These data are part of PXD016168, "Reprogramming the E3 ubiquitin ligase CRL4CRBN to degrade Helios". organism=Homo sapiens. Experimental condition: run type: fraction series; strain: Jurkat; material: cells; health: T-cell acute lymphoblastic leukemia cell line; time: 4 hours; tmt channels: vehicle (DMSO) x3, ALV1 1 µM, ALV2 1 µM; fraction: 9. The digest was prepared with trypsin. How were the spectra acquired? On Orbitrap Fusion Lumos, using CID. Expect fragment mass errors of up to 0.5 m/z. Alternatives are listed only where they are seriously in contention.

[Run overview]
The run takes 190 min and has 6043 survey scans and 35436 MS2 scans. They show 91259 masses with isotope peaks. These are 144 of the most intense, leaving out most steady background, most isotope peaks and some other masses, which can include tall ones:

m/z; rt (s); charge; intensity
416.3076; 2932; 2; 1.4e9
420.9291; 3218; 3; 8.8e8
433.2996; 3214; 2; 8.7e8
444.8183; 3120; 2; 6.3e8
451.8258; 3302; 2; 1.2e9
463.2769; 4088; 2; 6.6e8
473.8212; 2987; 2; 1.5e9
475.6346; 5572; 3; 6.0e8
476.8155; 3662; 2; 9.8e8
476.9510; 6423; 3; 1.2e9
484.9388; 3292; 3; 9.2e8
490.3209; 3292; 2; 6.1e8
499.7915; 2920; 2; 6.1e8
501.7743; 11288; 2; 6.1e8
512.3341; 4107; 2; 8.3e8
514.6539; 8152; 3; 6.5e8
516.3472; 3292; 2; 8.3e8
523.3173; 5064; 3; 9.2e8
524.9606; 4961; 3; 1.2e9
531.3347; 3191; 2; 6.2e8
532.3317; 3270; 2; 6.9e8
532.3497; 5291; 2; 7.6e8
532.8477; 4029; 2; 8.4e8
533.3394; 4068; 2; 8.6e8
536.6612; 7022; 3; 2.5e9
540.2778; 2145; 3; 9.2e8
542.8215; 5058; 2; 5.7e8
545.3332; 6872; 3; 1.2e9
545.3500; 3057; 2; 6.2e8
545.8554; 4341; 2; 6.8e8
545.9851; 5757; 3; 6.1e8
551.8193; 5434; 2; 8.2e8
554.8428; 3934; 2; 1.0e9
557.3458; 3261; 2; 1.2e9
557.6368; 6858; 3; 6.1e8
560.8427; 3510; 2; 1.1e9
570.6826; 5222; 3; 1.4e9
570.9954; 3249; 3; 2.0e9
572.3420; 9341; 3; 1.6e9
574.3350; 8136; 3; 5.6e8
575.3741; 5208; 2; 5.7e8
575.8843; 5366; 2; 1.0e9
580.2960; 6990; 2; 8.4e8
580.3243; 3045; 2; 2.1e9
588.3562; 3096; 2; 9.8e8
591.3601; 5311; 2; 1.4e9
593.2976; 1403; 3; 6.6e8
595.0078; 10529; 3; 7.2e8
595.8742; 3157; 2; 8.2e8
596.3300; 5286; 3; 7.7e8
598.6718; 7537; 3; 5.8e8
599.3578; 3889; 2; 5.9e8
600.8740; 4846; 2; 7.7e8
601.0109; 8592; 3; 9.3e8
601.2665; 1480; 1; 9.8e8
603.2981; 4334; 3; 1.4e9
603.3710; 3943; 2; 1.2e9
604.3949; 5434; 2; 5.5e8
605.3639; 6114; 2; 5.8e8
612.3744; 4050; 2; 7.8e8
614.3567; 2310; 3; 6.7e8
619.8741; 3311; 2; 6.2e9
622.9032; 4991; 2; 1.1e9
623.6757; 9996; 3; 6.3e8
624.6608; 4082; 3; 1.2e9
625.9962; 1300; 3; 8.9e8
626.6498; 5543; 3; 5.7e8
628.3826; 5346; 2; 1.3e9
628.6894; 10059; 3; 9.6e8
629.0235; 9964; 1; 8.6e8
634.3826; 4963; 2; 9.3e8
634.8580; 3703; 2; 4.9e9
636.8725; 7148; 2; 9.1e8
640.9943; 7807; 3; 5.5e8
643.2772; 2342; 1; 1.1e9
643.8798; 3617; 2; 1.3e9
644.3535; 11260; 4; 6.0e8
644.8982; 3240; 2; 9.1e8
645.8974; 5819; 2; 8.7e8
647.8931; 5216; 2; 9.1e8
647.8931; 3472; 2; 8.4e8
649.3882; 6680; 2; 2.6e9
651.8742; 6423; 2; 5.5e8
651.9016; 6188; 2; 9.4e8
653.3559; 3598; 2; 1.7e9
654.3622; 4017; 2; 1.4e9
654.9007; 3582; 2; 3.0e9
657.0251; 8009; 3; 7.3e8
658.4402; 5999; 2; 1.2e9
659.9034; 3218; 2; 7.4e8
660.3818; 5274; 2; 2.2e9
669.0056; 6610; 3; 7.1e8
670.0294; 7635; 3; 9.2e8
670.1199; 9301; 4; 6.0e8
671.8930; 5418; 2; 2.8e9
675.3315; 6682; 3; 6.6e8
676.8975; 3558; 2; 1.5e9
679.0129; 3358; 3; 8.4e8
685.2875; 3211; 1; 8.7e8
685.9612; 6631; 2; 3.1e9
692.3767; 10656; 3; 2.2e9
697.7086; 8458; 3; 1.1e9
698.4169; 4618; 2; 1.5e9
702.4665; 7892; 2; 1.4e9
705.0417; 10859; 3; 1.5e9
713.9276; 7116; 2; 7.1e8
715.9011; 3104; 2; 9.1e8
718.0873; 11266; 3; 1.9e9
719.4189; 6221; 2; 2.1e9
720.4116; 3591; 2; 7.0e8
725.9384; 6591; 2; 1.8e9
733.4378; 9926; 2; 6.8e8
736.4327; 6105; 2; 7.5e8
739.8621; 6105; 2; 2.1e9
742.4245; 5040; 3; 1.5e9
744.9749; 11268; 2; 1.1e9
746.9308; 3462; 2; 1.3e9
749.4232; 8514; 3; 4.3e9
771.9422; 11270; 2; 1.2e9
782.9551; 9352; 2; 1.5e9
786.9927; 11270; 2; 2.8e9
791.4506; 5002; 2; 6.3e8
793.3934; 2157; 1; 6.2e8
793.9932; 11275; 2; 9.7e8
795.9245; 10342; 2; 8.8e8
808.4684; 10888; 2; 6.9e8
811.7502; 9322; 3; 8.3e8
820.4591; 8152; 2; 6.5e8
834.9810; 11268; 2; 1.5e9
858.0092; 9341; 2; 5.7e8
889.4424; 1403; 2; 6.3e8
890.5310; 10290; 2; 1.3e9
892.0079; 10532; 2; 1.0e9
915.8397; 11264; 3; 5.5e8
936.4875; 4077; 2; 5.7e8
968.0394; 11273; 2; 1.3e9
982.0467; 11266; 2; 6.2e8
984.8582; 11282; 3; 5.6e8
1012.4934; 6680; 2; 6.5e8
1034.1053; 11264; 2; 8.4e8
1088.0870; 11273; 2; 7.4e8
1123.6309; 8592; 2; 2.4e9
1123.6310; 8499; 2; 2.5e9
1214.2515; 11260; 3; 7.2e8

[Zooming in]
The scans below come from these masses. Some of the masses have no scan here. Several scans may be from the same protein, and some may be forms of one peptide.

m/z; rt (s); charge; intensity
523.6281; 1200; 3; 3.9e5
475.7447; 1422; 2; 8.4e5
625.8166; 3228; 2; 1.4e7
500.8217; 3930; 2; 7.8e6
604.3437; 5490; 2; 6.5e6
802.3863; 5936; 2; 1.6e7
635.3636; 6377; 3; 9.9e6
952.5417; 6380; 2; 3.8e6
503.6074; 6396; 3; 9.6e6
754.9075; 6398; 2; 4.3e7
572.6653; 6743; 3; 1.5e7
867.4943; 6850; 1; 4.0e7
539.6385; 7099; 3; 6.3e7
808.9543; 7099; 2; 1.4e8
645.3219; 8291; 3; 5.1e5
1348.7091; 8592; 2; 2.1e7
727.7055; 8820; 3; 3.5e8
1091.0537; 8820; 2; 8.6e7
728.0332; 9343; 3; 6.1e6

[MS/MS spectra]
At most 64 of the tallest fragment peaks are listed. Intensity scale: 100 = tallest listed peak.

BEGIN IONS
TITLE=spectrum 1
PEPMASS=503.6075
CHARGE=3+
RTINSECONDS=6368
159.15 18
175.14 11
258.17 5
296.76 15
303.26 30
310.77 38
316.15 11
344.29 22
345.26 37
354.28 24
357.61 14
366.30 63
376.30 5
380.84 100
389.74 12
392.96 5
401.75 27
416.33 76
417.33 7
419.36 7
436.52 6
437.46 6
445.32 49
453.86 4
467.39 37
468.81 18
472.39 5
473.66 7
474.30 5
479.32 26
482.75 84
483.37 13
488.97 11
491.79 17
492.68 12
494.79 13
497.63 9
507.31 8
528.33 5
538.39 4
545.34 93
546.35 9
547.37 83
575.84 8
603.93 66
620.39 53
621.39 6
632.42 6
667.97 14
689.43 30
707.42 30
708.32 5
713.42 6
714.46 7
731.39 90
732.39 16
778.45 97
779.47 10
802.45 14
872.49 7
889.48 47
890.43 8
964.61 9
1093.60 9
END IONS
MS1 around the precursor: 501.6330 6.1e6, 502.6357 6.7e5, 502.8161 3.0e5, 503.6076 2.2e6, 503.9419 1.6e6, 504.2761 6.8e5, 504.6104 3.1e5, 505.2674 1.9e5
Annotation:
Imm-W 159.15
y1 175.14
y2 303.26
b1 344.29
b4++ 354.28
y5++ 366.30
b5-H2O++ 380.84
b5++ 389.74
y6++ 401.75
y3 416.33
y3 iso1 417.33
y7++ 445.32
a2 479.32
b6++ 482.75
prec-H2O+++ 497.63
b2 507.31
y4-NH3 528.33
b7-H2O++ 538.39
y4 545.34
y4 iso1 546.35
b7++ 547.37
b8++ 603.93
b3 620.39
b3 iso1 621.39
b9++ 667.97
b4-H2O 689.43
b4 707.42
b4 iso1 708.32
y5-H2O 713.42
y5-NH3 714.46
y5 731.39
y5 iso1 732.39
b5 778.45
b5 iso1 779.47
y6 802.45
y7-NH3 872.49
y7 889.48
y7 iso1 890.43
b6 964.61
b7 1093.60
Interpretation: (tmt)-NYISAWELQR
Confidence: 99%
Alternatives: nothing close

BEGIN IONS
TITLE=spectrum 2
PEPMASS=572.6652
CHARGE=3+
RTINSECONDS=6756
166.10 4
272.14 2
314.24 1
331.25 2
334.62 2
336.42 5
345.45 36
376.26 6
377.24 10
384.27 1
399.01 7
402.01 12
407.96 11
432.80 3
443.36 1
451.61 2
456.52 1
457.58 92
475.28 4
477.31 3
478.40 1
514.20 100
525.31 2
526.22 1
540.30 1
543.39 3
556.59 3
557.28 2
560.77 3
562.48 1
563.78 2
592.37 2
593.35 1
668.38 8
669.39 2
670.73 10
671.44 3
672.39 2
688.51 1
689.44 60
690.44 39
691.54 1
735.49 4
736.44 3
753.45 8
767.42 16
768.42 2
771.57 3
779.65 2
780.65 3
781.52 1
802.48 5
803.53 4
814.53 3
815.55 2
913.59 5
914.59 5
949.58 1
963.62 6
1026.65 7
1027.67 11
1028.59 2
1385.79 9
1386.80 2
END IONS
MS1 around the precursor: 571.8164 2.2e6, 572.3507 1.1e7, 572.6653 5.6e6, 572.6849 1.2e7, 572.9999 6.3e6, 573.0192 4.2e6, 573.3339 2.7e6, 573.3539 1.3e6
Annotation:
y2++ 166.10
y2 331.25
b1 or y6++ 377.24
b5++ 432.80
y8++ 475.28
b2 540.30
y4 543.39
b3 668.38
b3 iso1 669.39
y11++ 670.73
y6-H2O 735.49
y6 753.45
b4 767.42
b4 iso1 768.42
b11++ 771.57
y8 949.58
b6 963.62
b10 1385.79
b10 iso1 1386.80
Interpretation: (tmt)-FYQVPVPLPDRR
Confidence: 90%
Alternatives: nothing close

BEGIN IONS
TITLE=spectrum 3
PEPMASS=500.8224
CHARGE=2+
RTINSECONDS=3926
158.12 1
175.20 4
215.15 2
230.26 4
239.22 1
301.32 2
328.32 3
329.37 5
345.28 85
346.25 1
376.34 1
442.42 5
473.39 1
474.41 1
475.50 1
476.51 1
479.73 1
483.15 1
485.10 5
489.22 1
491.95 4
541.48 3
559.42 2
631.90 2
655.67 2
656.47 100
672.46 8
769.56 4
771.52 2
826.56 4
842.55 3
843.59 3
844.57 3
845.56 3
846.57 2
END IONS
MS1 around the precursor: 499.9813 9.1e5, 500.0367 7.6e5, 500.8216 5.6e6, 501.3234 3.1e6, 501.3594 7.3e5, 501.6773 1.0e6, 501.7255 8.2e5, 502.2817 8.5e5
Annotation:
y1 175.20
a1 301.32
b1 329.37
y3 345.28
b2 442.42
prec-H2O++ 491.95
b3 541.48
b4 656.47
y6 672.46
b5 769.56
b6 826.56
Interpretation: (tmt)-VIVDIGR
Confidence: 99%
Alternatives: nothing close

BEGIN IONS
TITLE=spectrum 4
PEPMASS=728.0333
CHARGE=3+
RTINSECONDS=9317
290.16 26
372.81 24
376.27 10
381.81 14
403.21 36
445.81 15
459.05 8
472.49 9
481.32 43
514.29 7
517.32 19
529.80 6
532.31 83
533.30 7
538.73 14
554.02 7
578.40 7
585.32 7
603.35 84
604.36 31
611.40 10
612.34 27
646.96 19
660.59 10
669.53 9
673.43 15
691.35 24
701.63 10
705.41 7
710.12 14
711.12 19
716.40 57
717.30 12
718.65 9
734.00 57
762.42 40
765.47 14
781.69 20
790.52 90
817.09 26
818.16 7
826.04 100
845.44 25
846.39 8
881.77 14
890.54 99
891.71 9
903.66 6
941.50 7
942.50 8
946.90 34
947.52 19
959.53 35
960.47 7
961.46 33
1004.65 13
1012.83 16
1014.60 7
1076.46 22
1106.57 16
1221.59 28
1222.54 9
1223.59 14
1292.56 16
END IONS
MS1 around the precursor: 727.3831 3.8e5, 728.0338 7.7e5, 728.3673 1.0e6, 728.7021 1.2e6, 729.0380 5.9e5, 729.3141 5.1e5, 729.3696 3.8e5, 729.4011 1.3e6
Annotation:
y2 290.16
a2 376.27
y3 403.21
b8++ 481.32
y4-H2O 514.29
b3 517.32
b9-H2O++ 529.80
y4 532.31
y4 iso1 533.30
b9++ 538.73
y9++ 554.02
y5-H2O 585.32
y5 603.35
y10++ 611.40
b10++ 612.34
y11++ 646.96
b11++ 669.53
b5-H2O 673.43
b5 691.35
y12++ 711.12
y6 716.40
y6 iso1 717.30
b12++ 734.00
b6 762.42
b13++ 790.52
b14-H2O++ 817.09
b14++ 826.04
y7 845.44
y7 iso1 846.39
b7 or b15++ 890.54
y8-H2O 941.50
y8-NH3 942.50
b16++ 946.90
y8 959.53
y8 iso1 960.47
b8 961.46
b17++ 1004.65
b9 1076.46
y9 1106.57
y10 1221.59
y10 iso1 1222.54
b10 1223.59
y11 1292.56
Interpretation: (tmt)-SSLSSAQADFNQ(deam)LAELDR
Confidence: 90%
Alternatives: (tmt)-SSLSSAQADFN(deam)QLAELDR - 5%
Too few site-determining ions to place the modification firmly.

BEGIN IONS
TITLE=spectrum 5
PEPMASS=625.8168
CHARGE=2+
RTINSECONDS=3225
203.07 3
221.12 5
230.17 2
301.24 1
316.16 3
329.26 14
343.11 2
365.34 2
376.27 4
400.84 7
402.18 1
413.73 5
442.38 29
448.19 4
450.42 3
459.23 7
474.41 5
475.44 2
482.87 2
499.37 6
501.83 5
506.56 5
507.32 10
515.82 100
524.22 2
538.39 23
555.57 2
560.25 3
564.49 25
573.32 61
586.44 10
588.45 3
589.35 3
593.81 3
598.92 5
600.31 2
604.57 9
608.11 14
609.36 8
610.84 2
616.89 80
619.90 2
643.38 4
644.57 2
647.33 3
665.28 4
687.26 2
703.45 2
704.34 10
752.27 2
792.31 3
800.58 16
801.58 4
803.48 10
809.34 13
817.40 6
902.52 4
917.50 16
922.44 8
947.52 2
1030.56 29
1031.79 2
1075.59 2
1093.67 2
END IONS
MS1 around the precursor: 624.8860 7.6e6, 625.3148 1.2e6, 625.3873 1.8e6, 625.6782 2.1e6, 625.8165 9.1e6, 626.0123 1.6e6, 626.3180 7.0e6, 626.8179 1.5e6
Annotation:
y2-H2O 203.07
y2 221.12
a1 301.24
y3-H2O 316.16
b1 329.26
b2 442.38
y4 448.19
b3 499.37
b4 586.44
y5 608.11
prec-H2O++ 616.89
b5 643.38
y6-H2O 647.33
y6 665.28
y7 752.27
y8-NH3 792.31
b6 803.48
y8 809.34
b7 917.50
y9 922.44
b8 1030.56
Interpretation: (tmt)-VIGSGC(cam)NLDS
Confidence: 99%
Alternatives: nothing close

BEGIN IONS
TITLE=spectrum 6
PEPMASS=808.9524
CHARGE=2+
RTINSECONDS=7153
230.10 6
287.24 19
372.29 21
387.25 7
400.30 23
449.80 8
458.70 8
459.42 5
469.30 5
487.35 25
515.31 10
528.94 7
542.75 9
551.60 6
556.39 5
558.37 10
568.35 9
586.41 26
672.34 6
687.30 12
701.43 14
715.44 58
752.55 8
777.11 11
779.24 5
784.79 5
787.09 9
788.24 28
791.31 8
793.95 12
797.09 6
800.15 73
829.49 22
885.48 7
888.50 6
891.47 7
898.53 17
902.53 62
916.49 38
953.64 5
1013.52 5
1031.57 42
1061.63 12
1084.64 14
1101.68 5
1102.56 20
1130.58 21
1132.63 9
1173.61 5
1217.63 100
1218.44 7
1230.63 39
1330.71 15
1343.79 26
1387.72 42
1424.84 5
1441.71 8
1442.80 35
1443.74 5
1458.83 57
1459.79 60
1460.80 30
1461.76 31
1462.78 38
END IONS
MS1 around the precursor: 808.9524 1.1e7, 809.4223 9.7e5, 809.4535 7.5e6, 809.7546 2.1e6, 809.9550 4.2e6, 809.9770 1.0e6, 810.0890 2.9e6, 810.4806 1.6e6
Annotation:
b1 287.24
a2 372.29
y3 387.25
b2 400.30
a3 459.42
b3-H2O 469.30
b3 487.35
y4 515.31
a4 558.37
b4-H2O 568.35
b4 586.41
y5 701.43
b5 715.44
prec-H2O++ 800.15
b6 829.49
y7-NH3 885.48
a7 888.50
b7-H2O 898.53
y7 902.53
b7 916.49
y8-H2O 1013.52
y8 1031.57
b8-H2O 1084.64
b8 1102.56
y9 1130.58
y10 1217.63
y10 iso1 1218.44
b9 1230.63
y11 1330.71
b10 1343.79
b11-H2O 1424.84
b11 1442.80
b11 iso1 1443.74
Interpretation: (tmt)-GISVENSWQIVR
Confidence: 99%
Alternatives: nothing close

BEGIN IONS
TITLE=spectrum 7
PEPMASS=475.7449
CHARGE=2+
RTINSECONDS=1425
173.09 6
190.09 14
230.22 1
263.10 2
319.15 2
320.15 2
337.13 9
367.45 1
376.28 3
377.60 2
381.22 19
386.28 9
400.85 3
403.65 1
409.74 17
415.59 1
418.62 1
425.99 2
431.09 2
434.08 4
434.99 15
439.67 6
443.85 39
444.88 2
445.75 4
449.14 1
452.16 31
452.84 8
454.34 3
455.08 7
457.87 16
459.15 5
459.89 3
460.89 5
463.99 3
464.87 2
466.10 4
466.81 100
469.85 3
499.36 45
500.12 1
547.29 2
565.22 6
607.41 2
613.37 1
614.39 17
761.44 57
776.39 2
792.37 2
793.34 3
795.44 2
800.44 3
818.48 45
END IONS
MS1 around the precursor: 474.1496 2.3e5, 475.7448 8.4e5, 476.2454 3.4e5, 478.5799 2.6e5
Annotation:
y2-NH3 173.09
y2 190.09
y3 337.13
b2 386.28
y4-H2O 434.08
y4 452.16
prec-H2O++ 466.81
b3 499.36
y5-H2O 547.29
y5 565.22
b4 614.39
b5 761.44
b6-H2O 800.44
b6 818.48
Interpretation: (tmt)-GVIDM(ox)GN
Confidence: 99%
Alternatives: nothing close

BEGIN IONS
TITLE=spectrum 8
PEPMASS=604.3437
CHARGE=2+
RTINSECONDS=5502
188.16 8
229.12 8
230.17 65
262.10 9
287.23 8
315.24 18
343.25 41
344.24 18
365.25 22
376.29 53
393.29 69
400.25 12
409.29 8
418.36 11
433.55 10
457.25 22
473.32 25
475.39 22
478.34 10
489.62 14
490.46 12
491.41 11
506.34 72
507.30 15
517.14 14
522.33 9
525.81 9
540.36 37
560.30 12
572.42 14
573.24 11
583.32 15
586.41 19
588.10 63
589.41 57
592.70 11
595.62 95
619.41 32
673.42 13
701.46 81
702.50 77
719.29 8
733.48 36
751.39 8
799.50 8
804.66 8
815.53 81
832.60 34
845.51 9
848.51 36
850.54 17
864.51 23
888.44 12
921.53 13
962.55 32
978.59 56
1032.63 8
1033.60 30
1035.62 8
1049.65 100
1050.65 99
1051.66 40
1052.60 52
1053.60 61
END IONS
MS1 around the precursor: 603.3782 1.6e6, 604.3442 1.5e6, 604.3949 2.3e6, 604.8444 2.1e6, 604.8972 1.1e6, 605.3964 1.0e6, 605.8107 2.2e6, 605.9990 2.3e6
Annotation:
y2-NH3 229.12
b1 287.23
b2 344.24
y4 507.30
prec-H2O++ 595.62
a5 673.42
b5 701.46
b6 848.51
y7 864.51
y8 921.53
b7 962.55
b8 1033.60
Interpretation: (tmt)-GGPFLFNAR
Confidence: 99%
Alternatives: nothing close

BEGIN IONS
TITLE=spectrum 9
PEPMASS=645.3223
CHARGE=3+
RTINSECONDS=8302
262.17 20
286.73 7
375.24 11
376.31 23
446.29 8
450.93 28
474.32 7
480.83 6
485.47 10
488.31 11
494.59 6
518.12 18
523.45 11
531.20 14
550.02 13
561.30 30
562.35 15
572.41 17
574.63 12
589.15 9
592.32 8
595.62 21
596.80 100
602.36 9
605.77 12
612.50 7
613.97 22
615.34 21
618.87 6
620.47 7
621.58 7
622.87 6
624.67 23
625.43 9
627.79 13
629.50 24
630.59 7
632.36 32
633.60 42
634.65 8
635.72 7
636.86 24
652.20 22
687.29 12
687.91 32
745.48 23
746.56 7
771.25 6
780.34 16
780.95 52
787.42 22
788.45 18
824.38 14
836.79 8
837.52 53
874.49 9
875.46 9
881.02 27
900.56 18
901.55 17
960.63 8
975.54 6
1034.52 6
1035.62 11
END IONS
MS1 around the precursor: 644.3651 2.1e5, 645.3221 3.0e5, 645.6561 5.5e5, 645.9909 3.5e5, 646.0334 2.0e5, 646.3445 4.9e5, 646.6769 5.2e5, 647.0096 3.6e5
Annotation:
y2 262.17
y3 375.24
b2 474.32
y9++ 518.12
b3 531.20
y5 561.30
y10++ 574.63
b9++ 595.62
b4 602.36
y6-NH3 615.34
y11-H2O++ 629.50
y6 632.36
b11++ 687.29
y7 745.48
y7 iso1 746.56
b13++ 780.34
b6 787.42
y8 874.49
b7 900.56
y9 1034.52
Interpretation: (tmt)-EN(deam)GAGQIC(cam)ELADALSR
Confidence: 95%
Alternatives: nothing close

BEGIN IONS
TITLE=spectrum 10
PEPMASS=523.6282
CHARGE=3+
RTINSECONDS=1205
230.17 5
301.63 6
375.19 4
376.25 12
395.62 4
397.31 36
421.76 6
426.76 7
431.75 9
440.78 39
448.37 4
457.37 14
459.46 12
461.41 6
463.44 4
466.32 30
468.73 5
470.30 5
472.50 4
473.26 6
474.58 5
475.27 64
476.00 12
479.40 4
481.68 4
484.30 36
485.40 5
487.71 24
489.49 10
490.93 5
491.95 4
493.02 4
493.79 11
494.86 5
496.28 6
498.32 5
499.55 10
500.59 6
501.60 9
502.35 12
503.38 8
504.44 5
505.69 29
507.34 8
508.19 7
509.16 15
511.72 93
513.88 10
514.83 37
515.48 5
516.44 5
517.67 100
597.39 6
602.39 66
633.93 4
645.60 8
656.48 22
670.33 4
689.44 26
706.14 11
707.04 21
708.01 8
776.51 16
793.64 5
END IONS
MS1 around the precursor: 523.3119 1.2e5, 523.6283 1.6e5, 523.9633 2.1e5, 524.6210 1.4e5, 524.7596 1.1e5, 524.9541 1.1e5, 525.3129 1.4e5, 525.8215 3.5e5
Annotation:
y1 376.25
b5++ 397.31
b6-H2O++ 431.75
b6++ 440.78
y6++ 457.37
b7-H2O++ 475.27
b7++ 484.30
prec-H2O+++ 517.67
b9++ 597.39
y3 602.39
b4 656.48
y4 689.44
y5 776.51
b5 793.64
Interpretation: (tmt)-SPLEHSSPEK(tmt)
Confidence: 99%
Alternatives: nothing close

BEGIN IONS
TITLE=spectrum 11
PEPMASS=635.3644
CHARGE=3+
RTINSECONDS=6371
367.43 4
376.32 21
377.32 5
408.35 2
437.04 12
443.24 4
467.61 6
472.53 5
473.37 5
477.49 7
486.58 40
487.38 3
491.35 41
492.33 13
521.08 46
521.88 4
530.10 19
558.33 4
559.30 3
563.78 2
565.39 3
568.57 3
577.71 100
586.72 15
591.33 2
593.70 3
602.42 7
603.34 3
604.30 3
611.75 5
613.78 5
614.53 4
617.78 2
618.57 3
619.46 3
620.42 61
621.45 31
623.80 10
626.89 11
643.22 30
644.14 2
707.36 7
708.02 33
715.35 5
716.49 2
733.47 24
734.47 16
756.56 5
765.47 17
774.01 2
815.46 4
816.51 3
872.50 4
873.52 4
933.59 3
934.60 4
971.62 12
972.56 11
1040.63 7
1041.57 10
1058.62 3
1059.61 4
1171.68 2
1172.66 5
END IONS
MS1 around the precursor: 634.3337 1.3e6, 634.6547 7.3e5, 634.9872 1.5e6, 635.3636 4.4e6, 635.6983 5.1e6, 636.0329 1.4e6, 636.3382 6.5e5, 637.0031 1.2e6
Annotation:
y1 376.32
y1 iso1 377.32
b6++ 437.04
y2-H2O 473.37
b7++ 486.58
y2 491.35
y2 iso1 492.33
b8-H2O++ 521.08
b8++ 530.10
b3 558.33
b9-H2O++ 577.71
b9++ 586.72
y3-H2O 602.42
y3 620.42
y3 iso1 621.45
b10++ 643.22
y4 733.47
b5 815.46
b5 iso1 816.51
b6 872.50
y6 933.59
b7 971.62
b8-H2O 1040.63
b8-NH3 1041.57
b8 1058.62
b9 1171.68
Interpretation: (tmt)-VTQEQGVSLLEDK(tmt)
Confidence: 99%
Alternatives: nothing close

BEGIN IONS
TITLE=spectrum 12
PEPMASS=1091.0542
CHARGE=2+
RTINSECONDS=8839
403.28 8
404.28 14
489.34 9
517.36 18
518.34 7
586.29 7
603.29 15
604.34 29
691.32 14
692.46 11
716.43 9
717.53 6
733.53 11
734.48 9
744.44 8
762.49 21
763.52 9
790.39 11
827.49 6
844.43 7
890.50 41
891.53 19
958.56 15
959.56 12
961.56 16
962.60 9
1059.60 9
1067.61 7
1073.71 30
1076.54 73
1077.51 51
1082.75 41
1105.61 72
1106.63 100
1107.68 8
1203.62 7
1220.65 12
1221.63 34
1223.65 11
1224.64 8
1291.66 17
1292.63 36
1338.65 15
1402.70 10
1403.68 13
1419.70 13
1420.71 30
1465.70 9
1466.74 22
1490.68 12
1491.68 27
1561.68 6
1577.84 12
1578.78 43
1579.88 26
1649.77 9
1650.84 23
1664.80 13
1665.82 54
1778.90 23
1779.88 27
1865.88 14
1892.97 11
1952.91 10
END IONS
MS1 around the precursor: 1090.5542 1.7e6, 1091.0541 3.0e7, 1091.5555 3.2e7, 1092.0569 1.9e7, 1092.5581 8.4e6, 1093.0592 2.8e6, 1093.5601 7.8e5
Against scan 4, this peptide measures about 0.98 Da lighter. Recurring here: that scan's b5, b6, b8, b9, b10, y3, y5 and y6.
Annotation:
y3 403.28
b2 404.28
a3 489.34
b3 517.36
b3 iso1 518.34
y5 603.29
b4 604.34
b5 691.32
y6 716.43
b6-H2O 744.44
b6 762.49
b6 iso1 763.52
y7-NH3 827.49
y7 844.43
b7 890.50
b7 iso1 891.53
y8 958.56
y8 iso1 959.56
b8 961.56
b8 iso1 962.60
b9-NH3 1059.60
b9 1076.54
b9 iso1 1077.51
y9 1105.61
y10-NH3 1203.62
y10 1220.65
b10 1223.65
b10 iso1 1224.64
y11 1291.66
y12-NH3 1402.70
y12 1419.70
b12 1465.70
y13 1490.68
b13-NH3 1561.68
y14 1577.84
b13 1578.78
b13 iso1 1579.88
b14 1649.77
y15 1664.80
b15 1778.90
b15 iso1 1779.88
Interpretation: (tmt)-SSLSSAQADFNQLAELDR
Confidence: 99%
Alternatives: nothing close

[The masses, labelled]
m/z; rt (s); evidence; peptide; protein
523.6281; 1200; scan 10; (tmt)-SPLEHSSPEK(tmt); MYO9B
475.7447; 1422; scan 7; (tmt)-GVIDM(ox)GN; SPTAN1
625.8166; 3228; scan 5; (tmt)-VIGSGC(cam)NLDS; LDHA (or a close relative)
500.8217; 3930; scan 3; (tmt)-VIVDIGR; XPO6
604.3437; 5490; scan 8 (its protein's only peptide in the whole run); (tmt)-GGPFLFNAR; PRR14L (rests on one peptide)
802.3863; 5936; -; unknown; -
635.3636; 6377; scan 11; (tmt)-VTQEQGVSLLEDK(tmt); MYO9B
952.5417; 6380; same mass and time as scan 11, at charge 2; (tmt)-VTQEQGVSLLEDK(tmt); MYO9B
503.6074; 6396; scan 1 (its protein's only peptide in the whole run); (tmt)-NYISAWELQR; WDR18 (rests on one peptide)
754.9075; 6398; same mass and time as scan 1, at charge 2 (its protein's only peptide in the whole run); (tmt)-NYISAWELQR; WDR18 (rests on one peptide)
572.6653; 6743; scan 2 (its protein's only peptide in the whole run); (tmt)-FYQVPVPLPDRR; MRPS7 (rests on one peptide)
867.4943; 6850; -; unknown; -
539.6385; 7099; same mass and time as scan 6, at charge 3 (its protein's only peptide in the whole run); (tmt)-GISVENSWQIVR; PXK (rests on one peptide)
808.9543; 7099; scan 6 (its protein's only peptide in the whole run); (tmt)-GISVENSWQIVR; PXK (rests on one peptide)
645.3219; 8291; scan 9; (tmt)-EN(deam)GAGQIC(cam)ELADALSR; USP32 (or a close relative)
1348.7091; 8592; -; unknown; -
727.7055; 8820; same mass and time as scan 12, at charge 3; (tmt)-SSLSSAQADFNQLAELDR; SPTAN1
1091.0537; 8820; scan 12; (tmt)-SSLSSAQADFNQLAELDR; SPTAN1
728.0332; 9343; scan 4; (tmt)-SSLSSAQADFNQ(deam)LAELDR (site uncertain); SPTAN1

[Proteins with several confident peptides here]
- Scans 4, 7 and 12: 2 peptides of Spectrin alpha chain, non-erythrocytic 1 (SPTAN1, Q13813). These scans cover residues 1608-1614 and 2138-2155 of its 2472 residues.
- Scans 10 and 11: 2 peptides of Unconventional myosin-IXb (MYO9B, Q13459). These scans cover residues 1109-1118 and 1182-1194 of its 2157 residues.